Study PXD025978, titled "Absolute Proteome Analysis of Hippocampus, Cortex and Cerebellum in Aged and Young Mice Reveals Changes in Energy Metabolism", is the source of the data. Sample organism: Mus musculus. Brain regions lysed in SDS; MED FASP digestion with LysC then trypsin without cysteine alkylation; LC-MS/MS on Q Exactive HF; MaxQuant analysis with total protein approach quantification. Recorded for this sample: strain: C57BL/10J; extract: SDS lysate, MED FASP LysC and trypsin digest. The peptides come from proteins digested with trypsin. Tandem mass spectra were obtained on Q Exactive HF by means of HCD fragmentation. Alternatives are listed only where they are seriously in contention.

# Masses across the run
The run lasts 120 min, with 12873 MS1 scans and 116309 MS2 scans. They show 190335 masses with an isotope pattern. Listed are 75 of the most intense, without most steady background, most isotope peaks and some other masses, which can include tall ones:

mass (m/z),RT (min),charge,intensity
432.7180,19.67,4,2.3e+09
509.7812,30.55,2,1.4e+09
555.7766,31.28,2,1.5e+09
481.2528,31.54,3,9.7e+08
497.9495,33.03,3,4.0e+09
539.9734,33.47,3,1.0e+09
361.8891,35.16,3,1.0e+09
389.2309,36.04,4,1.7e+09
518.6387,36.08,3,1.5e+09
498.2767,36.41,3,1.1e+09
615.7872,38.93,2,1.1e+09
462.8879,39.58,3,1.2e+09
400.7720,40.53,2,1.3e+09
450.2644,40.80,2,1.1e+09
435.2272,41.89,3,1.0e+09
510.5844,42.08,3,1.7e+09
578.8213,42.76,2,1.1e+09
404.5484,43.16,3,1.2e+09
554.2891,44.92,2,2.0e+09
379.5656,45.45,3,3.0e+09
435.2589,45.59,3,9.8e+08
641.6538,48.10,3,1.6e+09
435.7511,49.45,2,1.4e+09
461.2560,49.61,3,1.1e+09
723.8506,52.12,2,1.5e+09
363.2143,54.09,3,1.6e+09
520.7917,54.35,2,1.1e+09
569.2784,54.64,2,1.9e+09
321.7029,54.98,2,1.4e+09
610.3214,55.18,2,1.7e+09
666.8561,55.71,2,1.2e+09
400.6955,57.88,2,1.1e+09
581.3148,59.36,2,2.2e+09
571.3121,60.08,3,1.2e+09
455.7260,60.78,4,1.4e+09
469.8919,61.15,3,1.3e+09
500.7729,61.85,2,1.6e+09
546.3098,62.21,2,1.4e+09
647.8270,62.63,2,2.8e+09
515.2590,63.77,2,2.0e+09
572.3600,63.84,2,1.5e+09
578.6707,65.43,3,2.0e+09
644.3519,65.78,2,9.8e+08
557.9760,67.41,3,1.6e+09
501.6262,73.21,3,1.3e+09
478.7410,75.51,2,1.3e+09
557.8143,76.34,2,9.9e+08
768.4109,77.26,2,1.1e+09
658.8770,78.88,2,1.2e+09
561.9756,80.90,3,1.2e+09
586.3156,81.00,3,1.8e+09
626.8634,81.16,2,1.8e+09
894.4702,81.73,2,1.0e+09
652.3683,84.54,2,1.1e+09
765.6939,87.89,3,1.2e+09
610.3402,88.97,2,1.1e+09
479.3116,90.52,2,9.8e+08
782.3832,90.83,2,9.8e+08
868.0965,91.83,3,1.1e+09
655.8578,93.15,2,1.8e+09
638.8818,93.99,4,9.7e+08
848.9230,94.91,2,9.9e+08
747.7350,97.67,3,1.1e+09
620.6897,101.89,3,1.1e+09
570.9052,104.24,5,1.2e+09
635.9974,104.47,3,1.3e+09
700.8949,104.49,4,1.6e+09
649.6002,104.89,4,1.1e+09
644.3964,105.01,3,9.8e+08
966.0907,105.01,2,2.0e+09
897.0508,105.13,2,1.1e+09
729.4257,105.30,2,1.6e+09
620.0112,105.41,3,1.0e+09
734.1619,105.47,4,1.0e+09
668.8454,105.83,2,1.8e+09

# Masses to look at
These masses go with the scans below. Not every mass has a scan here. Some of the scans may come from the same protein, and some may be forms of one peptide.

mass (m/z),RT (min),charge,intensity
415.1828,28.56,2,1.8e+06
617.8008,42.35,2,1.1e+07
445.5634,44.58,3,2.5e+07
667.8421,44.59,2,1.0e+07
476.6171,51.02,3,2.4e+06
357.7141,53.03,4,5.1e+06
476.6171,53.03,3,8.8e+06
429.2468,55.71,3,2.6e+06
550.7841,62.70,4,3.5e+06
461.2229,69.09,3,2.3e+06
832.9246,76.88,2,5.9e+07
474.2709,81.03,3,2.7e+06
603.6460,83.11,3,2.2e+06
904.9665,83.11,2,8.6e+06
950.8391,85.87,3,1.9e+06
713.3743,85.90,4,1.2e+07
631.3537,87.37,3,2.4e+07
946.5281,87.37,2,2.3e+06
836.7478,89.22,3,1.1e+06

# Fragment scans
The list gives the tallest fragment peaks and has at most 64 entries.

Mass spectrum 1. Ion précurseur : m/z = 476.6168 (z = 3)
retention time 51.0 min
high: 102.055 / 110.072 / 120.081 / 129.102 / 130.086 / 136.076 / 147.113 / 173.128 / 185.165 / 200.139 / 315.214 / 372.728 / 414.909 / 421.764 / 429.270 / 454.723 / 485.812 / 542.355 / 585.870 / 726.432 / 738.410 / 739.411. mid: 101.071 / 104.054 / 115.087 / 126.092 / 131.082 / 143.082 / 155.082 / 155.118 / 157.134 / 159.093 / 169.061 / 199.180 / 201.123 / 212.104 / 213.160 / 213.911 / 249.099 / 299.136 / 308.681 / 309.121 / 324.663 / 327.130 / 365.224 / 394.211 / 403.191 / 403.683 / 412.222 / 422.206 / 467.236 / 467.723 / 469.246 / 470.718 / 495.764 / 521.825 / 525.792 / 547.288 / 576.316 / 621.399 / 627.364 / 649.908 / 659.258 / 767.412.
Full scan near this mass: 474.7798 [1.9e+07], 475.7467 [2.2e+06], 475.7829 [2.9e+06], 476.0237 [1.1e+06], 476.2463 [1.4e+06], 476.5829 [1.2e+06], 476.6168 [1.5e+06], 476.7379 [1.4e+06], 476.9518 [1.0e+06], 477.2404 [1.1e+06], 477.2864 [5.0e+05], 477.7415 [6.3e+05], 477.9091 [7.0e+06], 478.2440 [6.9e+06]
Assignments:
- y_1+ +K, 147.113
- y_5++, 315.214
- y_6++ +D, 372.728
- y_7++ +L, 429.270
- y_8++ +L, 485.812
- y_9++ +I, 542.355
- y_10++ +S, 585.870
- y_1-H2O+, 129.102
- y_1-NH3+, 130.086
- y_3-NH3++, 200.139
- y_6-H2O+, 726.432
- b_2-H2O+, 169.061
- b_4-H2O+, 327.130
- b_11-NH3++, 576.316
- a_1+, 102.055
ID: EGASILLDGRRIK
ID confidence: almost certain, 99%
Source protein: Methylmalonate-semialdehyde/malonate-semialdehyde dehydrogenase [acylating], mitochondrial (Aldh6a1, Q9EQ20)

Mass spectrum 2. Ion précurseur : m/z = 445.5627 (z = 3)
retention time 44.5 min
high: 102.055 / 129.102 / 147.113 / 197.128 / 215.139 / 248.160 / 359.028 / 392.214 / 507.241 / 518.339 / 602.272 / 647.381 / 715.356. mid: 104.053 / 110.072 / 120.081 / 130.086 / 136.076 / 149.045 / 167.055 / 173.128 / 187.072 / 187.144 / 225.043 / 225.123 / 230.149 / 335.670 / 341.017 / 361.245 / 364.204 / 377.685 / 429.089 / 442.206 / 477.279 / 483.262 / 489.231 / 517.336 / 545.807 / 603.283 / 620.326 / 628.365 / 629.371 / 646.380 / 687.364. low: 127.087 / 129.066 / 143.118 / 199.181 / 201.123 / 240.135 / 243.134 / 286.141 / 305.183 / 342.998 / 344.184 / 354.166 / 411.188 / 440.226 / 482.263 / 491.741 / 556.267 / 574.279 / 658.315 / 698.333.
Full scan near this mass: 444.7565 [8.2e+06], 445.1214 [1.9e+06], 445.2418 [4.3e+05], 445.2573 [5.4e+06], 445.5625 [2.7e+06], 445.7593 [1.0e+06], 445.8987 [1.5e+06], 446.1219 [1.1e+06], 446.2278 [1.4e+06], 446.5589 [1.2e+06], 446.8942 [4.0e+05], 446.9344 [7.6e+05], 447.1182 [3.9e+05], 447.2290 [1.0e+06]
Assignments:
- y_1+ +K, 147.113
- y_2+ +T, 248.160
- y_3+ +G, 305.183
- y_4+ +S, 392.214
- y_5+ +D, 507.241
- y_6+ +I, 620.326
- b_5+, 602.272
- b_6+ +L, 715.356
- y_1-H2O+, 129.102
- y_1-NH3+, 130.086
- y_2-H2O+, 230.149
- y_5-H2O+, 489.231
- b_6-NH3+, 698.333
- a_1+, 102.055
- a_5+, 574.279
- a_6+, 687.364
ID: ERVCNLIDSGTK
ID confidence: almost certain, 99%
Source protein: Methylmalonate-semialdehyde/malonate-semialdehyde dehydrogenase [acylating], mitochondrial (Aldh6a1, Q9EQ20)

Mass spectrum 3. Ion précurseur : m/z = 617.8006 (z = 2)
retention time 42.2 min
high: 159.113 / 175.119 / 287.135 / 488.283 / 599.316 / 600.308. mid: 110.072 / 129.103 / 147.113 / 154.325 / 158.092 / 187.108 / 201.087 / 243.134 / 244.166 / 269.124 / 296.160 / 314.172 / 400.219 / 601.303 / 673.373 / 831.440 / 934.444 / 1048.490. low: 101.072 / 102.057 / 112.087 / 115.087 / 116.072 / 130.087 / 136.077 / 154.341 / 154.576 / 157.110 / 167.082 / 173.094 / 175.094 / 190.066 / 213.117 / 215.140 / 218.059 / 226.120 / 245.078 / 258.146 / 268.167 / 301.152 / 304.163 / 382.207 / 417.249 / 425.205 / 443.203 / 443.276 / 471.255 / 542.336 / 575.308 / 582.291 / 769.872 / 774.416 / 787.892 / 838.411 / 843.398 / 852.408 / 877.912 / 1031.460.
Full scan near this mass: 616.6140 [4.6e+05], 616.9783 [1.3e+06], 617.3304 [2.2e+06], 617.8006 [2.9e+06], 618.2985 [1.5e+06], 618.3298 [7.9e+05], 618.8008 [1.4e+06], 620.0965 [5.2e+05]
Assignments:
- y_1+ +K, 147.113
- y_2+ +P, 244.166
- y_5+ +VAQ, 542.336
- y_6+ +M, 673.373
- y_7+ +T, 774.416
- y_8+ +G, 831.440
- y_9+ +C, 934.444
- y_10+ +N, 1048.490
- b_2+ +SV, 187.108
- b_3+ +N, 301.152
- y_1-H2O+, 129.103
- y_1-NH3+, 130.087
- y_10-NH3+, 1031.460
- a_2+, 159.113
- imm Q, 101.072
ID: SVNCGTMVAQPK
ID confidence: almost certain, 99%
Source protein: Septin (Septin7, E9Q1G8)

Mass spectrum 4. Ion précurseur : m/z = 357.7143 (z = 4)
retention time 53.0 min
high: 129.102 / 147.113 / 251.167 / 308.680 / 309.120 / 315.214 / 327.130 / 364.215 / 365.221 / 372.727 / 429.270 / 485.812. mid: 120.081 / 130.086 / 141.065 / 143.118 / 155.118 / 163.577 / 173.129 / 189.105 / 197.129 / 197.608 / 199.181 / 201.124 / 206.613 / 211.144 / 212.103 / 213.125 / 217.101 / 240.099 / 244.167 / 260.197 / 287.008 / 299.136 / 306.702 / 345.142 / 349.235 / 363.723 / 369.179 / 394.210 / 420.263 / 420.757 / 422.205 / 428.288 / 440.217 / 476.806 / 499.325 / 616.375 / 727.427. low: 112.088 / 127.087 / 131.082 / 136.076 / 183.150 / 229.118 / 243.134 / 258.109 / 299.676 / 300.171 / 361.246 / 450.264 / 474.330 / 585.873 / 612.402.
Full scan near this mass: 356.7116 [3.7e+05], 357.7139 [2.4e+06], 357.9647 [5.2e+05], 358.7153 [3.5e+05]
The same neutral mass as scan 1, in a different charge state, but 2 min later. Recurring here: that scan's y_1+, y_5++, y_6++, y_7++, y_8++ and y_10++.
Assignments:
- y_1+ +K, 147.113
- y_2+ +I, 260.197
- y_5++ +GRR, 315.214
- y_6++ +D, 372.727
- y_7++ +L, 429.270
- y_8++ +L, 485.812
- y_10++ +SI, 585.873
- b_3+ +EGA, 258.109
- b_4+ +S, 345.142
- y_1-H2O+, 129.102
- y_1-NH3+, 130.086
- y_5-NH3++, 306.702
- y_6-NH3+, 727.427
- y_6-H2O++, 363.723
- y_6-NH3++, 364.215
- y_7-H2O++, 420.263
- y_7-NH3++, 420.757
- y_8-H2O++, 476.806
- b_3-H2O+, 240.099
- b_4-H2O+, 327.130
- b_5-H2O+, 440.217
- internal SI-CO, 173.129
- internal SI, 201.124
- internal LD, 229.118
- imm R-NH3, 112.088
ID: EGASILLDGRRIK
ID confidence: almost certain, 99%
Source protein: Methylmalonate-semialdehyde/malonate-semialdehyde dehydrogenase [acylating], mitochondrial (Aldh6a1, Q9EQ20)

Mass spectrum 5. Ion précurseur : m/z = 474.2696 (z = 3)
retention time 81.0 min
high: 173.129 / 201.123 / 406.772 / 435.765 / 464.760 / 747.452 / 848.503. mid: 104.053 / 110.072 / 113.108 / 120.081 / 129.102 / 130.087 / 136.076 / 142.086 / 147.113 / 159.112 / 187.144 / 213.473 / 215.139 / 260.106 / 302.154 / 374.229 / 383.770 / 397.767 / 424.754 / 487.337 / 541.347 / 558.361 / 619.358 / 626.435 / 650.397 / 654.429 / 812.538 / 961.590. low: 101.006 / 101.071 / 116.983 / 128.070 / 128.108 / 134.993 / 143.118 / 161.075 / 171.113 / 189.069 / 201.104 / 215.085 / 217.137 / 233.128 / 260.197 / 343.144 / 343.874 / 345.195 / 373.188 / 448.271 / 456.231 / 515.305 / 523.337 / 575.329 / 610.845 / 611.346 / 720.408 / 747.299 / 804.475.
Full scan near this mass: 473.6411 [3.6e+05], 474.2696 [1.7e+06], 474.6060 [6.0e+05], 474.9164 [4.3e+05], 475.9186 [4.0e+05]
Assignments:
- y_1+ +K, 147.113
- y_4+ +IAR, 487.337
- y_5+ +Y, 650.397
- y_6+ +P, 747.452
- y_6++, 374.229
- y_7+ +T, 848.503
- y_7++, 424.754
- y_8+ +L, 961.590
- y_10++ +GM, 575.329
- y_11++ +A, 610.845
- b_2+ +SL, 201.123
- y_1-H2O+, 129.102
- y_1-NH3+, 130.087
- a_2+, 173.129
- internal GM-CO, 161.075
- internal LT-CO, 187.144
- internal GM, 189.069
- internal LT, 215.139
- internal AGM, 260.106
- internal GML, 302.154
- imm M, 104.053
- imm Y, 136.076
- y_11++ 13C, 611.346
ID: SLAGMLTPYIARK
ID confidence: highly likely, 90%
Source protein: DnaJ heat shock protein family (Hsp40) member C13 (Dnajc13, D4AFX7)

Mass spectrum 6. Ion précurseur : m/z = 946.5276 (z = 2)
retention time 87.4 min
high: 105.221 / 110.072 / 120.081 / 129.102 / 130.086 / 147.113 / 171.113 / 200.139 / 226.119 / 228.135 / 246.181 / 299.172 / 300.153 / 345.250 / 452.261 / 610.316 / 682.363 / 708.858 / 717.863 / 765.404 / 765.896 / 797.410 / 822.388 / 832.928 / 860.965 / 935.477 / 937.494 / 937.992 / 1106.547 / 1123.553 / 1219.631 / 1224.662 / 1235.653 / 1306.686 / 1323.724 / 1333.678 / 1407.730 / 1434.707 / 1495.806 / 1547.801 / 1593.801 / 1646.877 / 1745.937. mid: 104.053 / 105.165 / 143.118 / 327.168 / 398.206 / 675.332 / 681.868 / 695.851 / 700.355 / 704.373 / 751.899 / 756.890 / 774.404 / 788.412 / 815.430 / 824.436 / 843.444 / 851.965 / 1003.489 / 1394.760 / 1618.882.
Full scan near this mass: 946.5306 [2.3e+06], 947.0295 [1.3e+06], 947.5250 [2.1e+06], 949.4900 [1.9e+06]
Assignments:
- y_1+ +K, 147.113
- y_2+ +V, 246.181
- y_3+ +V, 345.250
- b_6+, 675.332
- b_7+ +F, 822.388
- b_8+ +I, 935.477
- b_10+ +GN, 1106.547
- b_11+ +L, 1219.631
- b_11++, 610.316
- b_12+ +N, 1333.678
- b_13+ +T, 1434.707
- b_13++, 717.863
- b_14+ +L, 1547.801
- b_14++, 774.404
- b_15+ +V, 1646.877
- b_16+ +V, 1745.937
- y_1-H2O+, 129.102
- y_1-NH3+, 130.086
- b_13-H2O++, 708.858
- b_14-H2O++, 765.404
- b_14-NH3++, 765.896
- b_15-NH3++, 815.430
- a_15+, 1618.882
- internal IG-CO, 143.118
- internal IG, 171.113
- internal NL-CO, 200.139
- internal NL, 228.135
- imm M, 104.053
- imm F, 120.081
ID: SMNSRVFIGNLNTLVVK
ID confidence: almost certain, 99%
Source protein: Heterogeneous nuclear ribonucleoproteins C1/C2 (Hnrnpc, Q9Z204)

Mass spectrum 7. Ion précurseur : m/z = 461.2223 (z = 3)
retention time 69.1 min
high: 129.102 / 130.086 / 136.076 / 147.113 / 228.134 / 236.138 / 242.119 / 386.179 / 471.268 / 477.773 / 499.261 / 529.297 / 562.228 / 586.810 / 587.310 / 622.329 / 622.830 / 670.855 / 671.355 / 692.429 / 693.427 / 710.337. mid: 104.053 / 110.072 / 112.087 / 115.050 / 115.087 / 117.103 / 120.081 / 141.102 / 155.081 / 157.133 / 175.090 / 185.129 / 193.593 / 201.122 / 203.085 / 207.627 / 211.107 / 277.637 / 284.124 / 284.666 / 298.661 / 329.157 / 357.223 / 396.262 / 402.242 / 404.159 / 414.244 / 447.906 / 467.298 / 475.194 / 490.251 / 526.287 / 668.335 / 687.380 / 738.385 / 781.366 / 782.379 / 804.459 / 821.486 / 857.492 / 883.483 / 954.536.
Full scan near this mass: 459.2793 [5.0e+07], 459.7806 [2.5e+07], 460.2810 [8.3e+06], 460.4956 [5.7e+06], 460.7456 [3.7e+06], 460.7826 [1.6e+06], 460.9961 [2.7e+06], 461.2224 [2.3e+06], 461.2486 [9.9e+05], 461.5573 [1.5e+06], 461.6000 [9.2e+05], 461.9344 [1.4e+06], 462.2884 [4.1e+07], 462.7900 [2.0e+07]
Assignments: -
ID: no reliable match

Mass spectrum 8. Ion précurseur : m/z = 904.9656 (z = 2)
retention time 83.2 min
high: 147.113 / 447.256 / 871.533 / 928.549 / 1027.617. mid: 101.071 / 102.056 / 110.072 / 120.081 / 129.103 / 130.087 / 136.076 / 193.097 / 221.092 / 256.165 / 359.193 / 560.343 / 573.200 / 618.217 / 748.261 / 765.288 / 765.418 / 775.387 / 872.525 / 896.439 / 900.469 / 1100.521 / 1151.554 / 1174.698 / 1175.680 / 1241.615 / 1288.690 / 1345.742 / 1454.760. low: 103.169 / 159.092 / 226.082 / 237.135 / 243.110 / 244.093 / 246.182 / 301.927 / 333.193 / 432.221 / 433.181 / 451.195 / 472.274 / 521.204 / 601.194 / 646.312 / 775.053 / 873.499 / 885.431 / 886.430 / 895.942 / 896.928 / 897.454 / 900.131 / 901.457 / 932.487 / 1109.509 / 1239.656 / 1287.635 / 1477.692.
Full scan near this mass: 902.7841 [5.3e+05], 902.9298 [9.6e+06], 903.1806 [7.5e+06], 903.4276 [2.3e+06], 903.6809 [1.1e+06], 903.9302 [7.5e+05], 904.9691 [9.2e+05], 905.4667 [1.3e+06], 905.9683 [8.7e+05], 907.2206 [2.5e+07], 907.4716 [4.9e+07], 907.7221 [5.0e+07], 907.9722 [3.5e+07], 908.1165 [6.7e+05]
Assignments:
- y_1+ +K, 147.113
- y_2+ +V, 246.182
- y_4+ +SN, 447.256
- y_5+ +I, 560.343
- y_8+ +PTI, 871.533
- y_9+ +G, 928.549
- y_10+ +V, 1027.617
- y_11+ +F, 1174.698
- y_13+ +GN, 1345.742
- b_2+ +GY, 221.092
- b_5+ +ENG, 521.204
- y_1-H2O+, 129.103
- y_1-NH3+, 130.087
- b_6-NH3+, 618.217
- b_7-NH3+, 765.288
- a_2+, 193.097
- parent-NH3++, 896.439
- internal EN-H2O, 226.082
- internal EN, 244.093
- internal NGNF, 433.181
- imm E, 102.056
- imm F, 120.081
- imm Y, 136.076
ID: GYENGNFVGPTIISNVK
ID confidence: almost certain, 99%
Source protein: Methylmalonate-semialdehyde/malonate-semialdehyde dehydrogenase [acylating], mitochondrial (Aldh6a1, Q9EQ20)

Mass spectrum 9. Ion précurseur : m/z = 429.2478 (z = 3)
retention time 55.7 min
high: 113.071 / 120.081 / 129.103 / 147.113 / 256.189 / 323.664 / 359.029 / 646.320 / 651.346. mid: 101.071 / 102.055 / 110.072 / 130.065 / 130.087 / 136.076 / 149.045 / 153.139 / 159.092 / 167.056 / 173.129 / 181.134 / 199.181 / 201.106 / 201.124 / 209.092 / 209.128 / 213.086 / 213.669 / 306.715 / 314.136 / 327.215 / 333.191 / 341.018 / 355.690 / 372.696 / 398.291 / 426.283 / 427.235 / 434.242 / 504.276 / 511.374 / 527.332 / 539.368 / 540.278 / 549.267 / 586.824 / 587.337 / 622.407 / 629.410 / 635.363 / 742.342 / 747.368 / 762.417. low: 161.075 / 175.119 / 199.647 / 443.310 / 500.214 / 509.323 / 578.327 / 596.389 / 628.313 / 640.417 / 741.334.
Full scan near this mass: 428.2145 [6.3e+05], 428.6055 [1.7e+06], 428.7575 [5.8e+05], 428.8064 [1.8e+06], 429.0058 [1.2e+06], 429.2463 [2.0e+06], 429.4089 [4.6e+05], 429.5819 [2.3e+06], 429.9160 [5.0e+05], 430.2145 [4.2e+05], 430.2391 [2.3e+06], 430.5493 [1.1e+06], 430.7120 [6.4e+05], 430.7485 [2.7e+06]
Assignments:
- y_1+ +K, 147.113
- y_2+ +W, 333.191
- y_3+ +T, 434.242
- y_4+ +D, 549.267
- y_5+ +P, 646.320
- y_5++, 323.664
- y_6+ +T, 747.368
- y_10++, 586.824
- b_3+ +LGR, 327.215
- b_4+ +V, 426.283
- b_5+ +I, 539.368
- b_6+ +T, 640.417
- y_1-H2O+, 129.103
- y_1-NH3+, 130.087
- y_5-H2O+, 628.313
- b_6-H2O+, 622.407
- a_5+, 511.374
- internal TPD, 314.136
- internal PDTW, 500.214
- imm W, 159.092
ID: LGRVITPDTWK
ID confidence: almost certain, 99%
Source protein: Cysteine-rich PDZ-binding protein (Cript, O70333)

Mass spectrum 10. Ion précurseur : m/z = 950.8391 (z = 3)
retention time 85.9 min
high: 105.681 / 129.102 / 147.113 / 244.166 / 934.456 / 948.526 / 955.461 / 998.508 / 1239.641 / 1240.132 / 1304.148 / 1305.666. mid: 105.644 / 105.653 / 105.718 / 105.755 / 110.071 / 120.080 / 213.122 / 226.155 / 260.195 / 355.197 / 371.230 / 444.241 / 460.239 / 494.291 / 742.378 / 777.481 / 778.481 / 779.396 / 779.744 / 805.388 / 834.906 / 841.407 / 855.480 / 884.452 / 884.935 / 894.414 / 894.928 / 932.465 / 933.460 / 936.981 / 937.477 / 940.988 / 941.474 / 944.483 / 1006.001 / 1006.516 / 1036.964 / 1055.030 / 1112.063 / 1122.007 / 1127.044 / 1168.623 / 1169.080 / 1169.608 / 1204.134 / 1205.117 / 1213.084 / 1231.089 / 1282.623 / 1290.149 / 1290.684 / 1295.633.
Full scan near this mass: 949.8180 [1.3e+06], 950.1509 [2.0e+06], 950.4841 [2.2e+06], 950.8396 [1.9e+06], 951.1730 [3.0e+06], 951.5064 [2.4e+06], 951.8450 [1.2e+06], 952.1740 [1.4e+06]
Assignments:
- y_1+ +K, 147.113
- y_2+ +P, 244.166
- y_4+ +AE, 444.241
- y_8+, 855.480
- y_18++, 948.526
- b_10+, 955.461
- b_15++, 742.378
- b_17++ +GQ, 834.906
- b_18++ +V, 884.452
- b_19++ +L, 940.988
- b_20++ +D, 998.508
- b_21++ +I, 1055.030
- b_22++ +N, 1112.063
- b_23++ +L, 1168.623
- b_24++ +A, 1204.134
- b_25++ +A, 1239.641
- b_26++ +E, 1304.148
- y_1-H2O+, 129.102
- y_2-H2O+, 226.155
- y_3-H2O+, 355.197
- b_19-NH3++, 932.465
- b_26-NH3++, 1295.633
ID: NARAAVAGEDGRMIAGQVLDINLAAEPK
ID confidence: highly likely, 90%
Source protein: Heterogeneous nuclear ribonucleoproteins C1/C2 (Hnrnpc, Q9Z204)

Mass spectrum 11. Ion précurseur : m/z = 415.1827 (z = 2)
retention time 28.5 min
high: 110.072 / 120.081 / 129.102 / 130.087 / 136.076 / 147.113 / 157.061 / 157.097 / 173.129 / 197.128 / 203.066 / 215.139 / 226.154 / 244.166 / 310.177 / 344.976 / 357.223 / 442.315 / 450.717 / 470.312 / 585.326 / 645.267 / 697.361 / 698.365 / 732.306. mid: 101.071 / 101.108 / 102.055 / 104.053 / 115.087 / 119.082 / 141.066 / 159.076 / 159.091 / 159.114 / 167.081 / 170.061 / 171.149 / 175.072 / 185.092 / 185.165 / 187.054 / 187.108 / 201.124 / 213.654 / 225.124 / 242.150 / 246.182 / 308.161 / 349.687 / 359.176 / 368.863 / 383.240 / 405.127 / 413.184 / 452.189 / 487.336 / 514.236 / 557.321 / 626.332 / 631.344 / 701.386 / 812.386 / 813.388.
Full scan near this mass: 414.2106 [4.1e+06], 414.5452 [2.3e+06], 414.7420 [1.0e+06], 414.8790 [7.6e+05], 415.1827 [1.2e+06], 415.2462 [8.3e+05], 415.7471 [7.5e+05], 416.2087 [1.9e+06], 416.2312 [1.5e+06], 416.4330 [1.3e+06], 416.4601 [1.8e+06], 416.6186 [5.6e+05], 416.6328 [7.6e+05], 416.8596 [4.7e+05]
Assignments:
- y_1+ +K, 147.113
- y_2+ +Y, 310.177
- y_3+ +C, 413.184
- y_4+ +T, 514.236
- y_5+ +M, 645.267
- y_6+ +S, 732.306
- b_2+ +PS, 185.092
- y_1-H2O+, 129.102
- y_1-NH3+, 130.087
- b_2-H2O+, 167.081
- a_2+, 157.097
- imm K, 101.108
- imm M, 104.053
- imm Y, 136.076
ID: PSMTCYK
ID confidence: almost certain, 99%
Source protein: Methylmalonate-semialdehyde/malonate-semialdehyde dehydrogenase [acylating], mitochondrial (Aldh6a1, Q9EQ20)

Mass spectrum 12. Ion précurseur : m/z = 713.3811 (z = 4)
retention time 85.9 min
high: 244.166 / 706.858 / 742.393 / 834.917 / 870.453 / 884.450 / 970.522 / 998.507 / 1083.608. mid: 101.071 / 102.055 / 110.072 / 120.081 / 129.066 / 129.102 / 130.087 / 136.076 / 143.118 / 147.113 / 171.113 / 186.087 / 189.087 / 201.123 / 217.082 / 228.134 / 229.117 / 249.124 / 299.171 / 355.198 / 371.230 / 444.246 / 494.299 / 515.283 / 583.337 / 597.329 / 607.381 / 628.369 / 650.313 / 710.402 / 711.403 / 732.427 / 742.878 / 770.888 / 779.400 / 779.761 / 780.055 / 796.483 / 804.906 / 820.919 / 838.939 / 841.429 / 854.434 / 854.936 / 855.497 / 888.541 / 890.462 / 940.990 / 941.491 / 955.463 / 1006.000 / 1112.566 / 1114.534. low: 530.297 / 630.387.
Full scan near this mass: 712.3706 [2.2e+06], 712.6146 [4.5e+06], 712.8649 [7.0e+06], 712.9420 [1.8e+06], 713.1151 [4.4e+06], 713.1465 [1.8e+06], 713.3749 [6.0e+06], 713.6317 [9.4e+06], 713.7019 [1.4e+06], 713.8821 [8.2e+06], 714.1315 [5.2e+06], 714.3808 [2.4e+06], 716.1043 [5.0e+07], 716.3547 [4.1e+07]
The same neutral mass as scan 10, in a different charge state and at about the same time. The peaks in common include that scan's b_17++, b_18++, b_19++, b_20++, y_1+, y_2+, y_4+ and y_8+.
Assignments:
- y_1+ +K, 147.113
- y_2+ +P, 244.166
- y_4+ +AE, 444.246
- y_5+ +A, 515.283
- y_6+ +L, 628.369
- y_8+ +IN, 855.497
- y_9+ +D, 970.522
- y_10+ +L, 1083.608
- b_2+ +NA, 186.087
- b_6+, 583.337
- b_10+, 955.463
- b_13++ +GRM, 650.313
- b_14++ +I, 706.858
- b_16++ +AG, 770.888
- b_17++ +Q, 834.917
- b_18++ +V, 884.450
- b_19++ +L, 940.990
- b_20++ +D, 998.507
- y_1-H2O+, 129.102
- y_1-NH3+, 130.087
- y_3-H2O+, 355.198
- internal AG, 129.066
- internal AV-CO, 143.118
- internal AV, 171.113
- internal LD-CO, 201.123
- internal QV, 228.134
- internal LD, 229.117
- internal NLA, 299.171
- imm Q, 101.071
- imm E, 102.055
- b_19++ 13C, 941.491
ID: NARAAVAGEDGRMIAGQVLDINLAAEPK
ID confidence: almost certain, 99%
Source protein: Heterogeneous nuclear ribonucleoproteins C1/C2 (Hnrnpc, Q9Z204)

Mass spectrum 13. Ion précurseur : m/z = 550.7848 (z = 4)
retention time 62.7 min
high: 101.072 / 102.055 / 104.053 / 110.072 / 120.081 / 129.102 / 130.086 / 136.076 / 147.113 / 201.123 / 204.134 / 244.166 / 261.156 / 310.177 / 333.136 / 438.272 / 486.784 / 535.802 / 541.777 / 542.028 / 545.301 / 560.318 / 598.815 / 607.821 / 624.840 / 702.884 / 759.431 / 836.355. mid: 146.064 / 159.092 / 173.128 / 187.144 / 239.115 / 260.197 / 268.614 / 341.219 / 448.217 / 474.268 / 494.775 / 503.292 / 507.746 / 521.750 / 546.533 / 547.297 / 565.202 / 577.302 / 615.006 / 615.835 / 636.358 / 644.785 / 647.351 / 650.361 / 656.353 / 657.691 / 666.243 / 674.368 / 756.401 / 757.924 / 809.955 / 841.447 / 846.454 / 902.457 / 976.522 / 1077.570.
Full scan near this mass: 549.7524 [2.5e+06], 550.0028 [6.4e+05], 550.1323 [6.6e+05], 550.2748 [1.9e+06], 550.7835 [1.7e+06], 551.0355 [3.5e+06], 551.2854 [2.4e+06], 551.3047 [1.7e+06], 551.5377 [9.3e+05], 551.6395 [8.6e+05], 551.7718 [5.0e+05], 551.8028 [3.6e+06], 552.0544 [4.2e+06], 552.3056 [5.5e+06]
Assignments:
- y_1+ +K, 147.113
- y_2+ +G, 204.134
- y_3+ +G, 261.156
- y_5+ +NV, 474.268
- y_10++, 486.784
- y_11++ +F, 560.318
- y_12++ +E, 624.840
- y_13++ +V, 674.368
- y_14++ +G, 702.884
- y_15++ +I, 759.431
- y_16++ +T, 809.955
- y_1-H2O+, 129.102
- y_1-NH3+, 130.086
- y_12-H2O++, 615.835
- b_5-NH3+, 565.202
- b_6-NH3+, 666.243
- b_6-H2O++, 333.136
- b_8-NH3+, 836.355
- a_1+, 101.072
- parent-NH3++++, 546.533
- internal HT, 239.115
- imm E, 102.055
- imm H, 110.072
- imm F, 120.081
ID: QDSNHTIGVEFGSRVVNVGGK
ID confidence: almost certain, 99%
Source protein: Ras-related protein Rab-4B (Rab4b, Q91ZR1)

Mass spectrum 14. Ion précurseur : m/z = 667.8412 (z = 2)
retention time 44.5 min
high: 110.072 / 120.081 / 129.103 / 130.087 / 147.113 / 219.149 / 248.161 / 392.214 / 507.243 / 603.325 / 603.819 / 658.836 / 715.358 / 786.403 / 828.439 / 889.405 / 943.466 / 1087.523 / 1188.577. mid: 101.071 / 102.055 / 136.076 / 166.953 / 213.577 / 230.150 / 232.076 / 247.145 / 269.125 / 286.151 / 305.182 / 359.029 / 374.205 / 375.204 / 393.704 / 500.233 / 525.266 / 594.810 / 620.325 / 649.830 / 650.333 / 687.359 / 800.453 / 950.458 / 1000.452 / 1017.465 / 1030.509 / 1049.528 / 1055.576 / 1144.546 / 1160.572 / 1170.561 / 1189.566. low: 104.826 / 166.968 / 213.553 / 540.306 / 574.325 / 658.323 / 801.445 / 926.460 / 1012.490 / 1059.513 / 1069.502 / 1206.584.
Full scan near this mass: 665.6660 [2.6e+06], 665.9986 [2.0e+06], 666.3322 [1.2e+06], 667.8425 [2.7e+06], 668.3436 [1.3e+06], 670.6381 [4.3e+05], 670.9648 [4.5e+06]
Same neutral mass as scan 2, at another charge and at about the same time. The peaks in common include that scan's b_6+, y_1+, y_2+, y_3+, y_4+, y_5+ and y_6+.
Assignments:
- y_1+ +K, 147.113
- y_2+ +T, 248.161
- y_3+ +G, 305.182
- y_4+ +S, 392.214
- y_5+ +D, 507.243
- y_6+ +I, 620.325
- y_9+ +CNL, 950.458
- y_10+ +V, 1049.528
- y_10++, 525.266
- y_11++ +R, 603.325
- b_2+ +ER, 286.151
- b_6+, 715.358
- b_7+ +I, 828.439
- b_8+ +D, 943.466
- b_9+ +S, 1030.509
- b_10+ +G, 1087.523
- b_11+ +T, 1188.577
- y_1-H2O+, 129.103
- y_1-NH3+, 130.087
- y_2-H2O+, 230.150
- y_4-H2O+, 374.205
- y_11-NH3++, 594.810
- b_2-NH3+, 269.125
- b_9-H2O+, 1012.490
- b_10-H2O+, 1069.502
- b_11-H2O+, 1170.561
- a_1+, 102.055
- a_6+, 687.359
- a_11+, 1160.572
- parent-H2O++, 658.836
ID: ERVCNLIDSGTK
ID confidence: almost certain, 99%
Source protein: Methylmalonate-semialdehyde/malonate-semialdehyde dehydrogenase [acylating], mitochondrial (Aldh6a1, Q9EQ20)

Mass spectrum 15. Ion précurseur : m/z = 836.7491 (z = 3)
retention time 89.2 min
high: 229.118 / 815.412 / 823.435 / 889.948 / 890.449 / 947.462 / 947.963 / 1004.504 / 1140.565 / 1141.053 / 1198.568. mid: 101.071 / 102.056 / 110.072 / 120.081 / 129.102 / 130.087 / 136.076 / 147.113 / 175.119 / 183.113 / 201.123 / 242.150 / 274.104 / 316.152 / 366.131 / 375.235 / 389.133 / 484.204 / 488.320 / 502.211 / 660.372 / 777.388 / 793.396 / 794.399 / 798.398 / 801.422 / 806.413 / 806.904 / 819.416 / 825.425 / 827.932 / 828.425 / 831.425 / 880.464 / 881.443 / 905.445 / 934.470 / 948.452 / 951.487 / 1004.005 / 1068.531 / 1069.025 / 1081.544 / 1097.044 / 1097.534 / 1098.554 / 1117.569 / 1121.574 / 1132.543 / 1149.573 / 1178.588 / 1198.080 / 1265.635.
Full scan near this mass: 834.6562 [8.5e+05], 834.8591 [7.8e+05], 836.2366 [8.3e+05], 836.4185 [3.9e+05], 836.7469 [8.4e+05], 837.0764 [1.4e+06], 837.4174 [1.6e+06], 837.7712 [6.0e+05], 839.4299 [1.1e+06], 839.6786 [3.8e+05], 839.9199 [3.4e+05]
Assignments:
- y_1+ +R, 175.119
- y_3+ +SL, 375.235
- y_4+ +I, 488.320
- y_6+ +GD, 660.372
- y_7+ +Y, 823.435
- y_8+ +Q, 951.487
- y_10+ +GI, 1121.574
- y_12+ +GS, 1265.635
- y_16++, 889.948
- y_17++ +D, 947.462
- y_18++ +L, 1004.005
- y_19++ +E, 1068.531
- y_20++ +G, 1097.044
- y_21++ +S, 1140.565
- y_22++ +D, 1198.080
- b_2+ +ID, 229.118
- b_3+ +S, 316.152
- b_5+ +GE, 502.211
- y_7-NH3+, 806.413
- y_8-NH3+, 934.470
- y_16-NH3++, 881.443
- b_5-H2O+, 484.204
- a_2+, 201.123
- internal SGE, 274.104
- internal DSGE, 389.133
- imm Q, 101.071
- imm E, 102.056
- imm Y, 136.076
- y_16++ 13C, 890.449
- y_17++ 13C, 947.963
- y_19++ 13C, 1069.025
ID: IDSGELDPERMGSGIQYGDISLR
ID confidence: highly likely, 90%
Source protein: Ras-related protein Rab-4B (Rab4b, Q91ZR1)

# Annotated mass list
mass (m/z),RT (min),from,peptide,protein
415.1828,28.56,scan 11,PSMTCYK,Aldh6a1
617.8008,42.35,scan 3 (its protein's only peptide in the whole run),SVNCGTMVAQPK,Septin7 (rests on one peptide)
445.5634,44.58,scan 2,ERVCNLIDSGTK,Aldh6a1
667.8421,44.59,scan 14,ERVCNLIDSGTK,Aldh6a1
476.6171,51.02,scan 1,EGASILLDGRRIK,Aldh6a1
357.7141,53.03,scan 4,EGASILLDGRRIK,Aldh6a1
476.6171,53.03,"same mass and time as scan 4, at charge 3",EGASILLDGRRIK,Aldh6a1
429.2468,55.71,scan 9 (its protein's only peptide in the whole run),LGRVITPDTWK,Cript (rests on one peptide)
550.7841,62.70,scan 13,QDSNHTIGVEFGSRVVNVGGK,Rab4b
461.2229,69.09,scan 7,not assigned,-
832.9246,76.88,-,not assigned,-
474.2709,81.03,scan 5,SLAGMLTPYIARK,Dnajc13
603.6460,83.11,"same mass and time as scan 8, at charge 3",GYENGNFVGPTIISNVK,Aldh6a1
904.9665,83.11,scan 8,GYENGNFVGPTIISNVK,Aldh6a1
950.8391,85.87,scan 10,NARAAVAGEDGRMIAGQVLDINLAAEPK,Hnrnpc
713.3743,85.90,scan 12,NARAAVAGEDGRMIAGQVLDINLAAEPK,Hnrnpc
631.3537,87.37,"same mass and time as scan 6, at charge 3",SMNSRVFIGNLNTLVVK,Hnrnpc
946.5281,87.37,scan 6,SMNSRVFIGNLNTLVVK,Hnrnpc
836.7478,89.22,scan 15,IDSGELDPERMGSGIQYGDISLR,Rab4b

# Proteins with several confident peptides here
- Scans 1, 2, 4, 8, 11 and 14: 4 peptides of Methylmalonate-semialdehyde/malonate-semialdehyde dehydrogenase [acylating], mitochondrial (Aldh6a1, Q9EQ20). These scans cover residues 365-389 and 392-415 of its 535 residues.
- Scans 6, 10 and 12: 2 peptides of Heterogeneous nuclear ribonucleoproteins C1/C2 (Hnrnpc, Q9Z204). These scans cover residues 13-29 and 62-89 of its 313 residues.
- Scans 13 and 15: 2 peptides of Ras-related protein Rab-4B (Rab4b, Q91ZR1). These scans cover residues 35-55 and 173-195 of its 213 residues.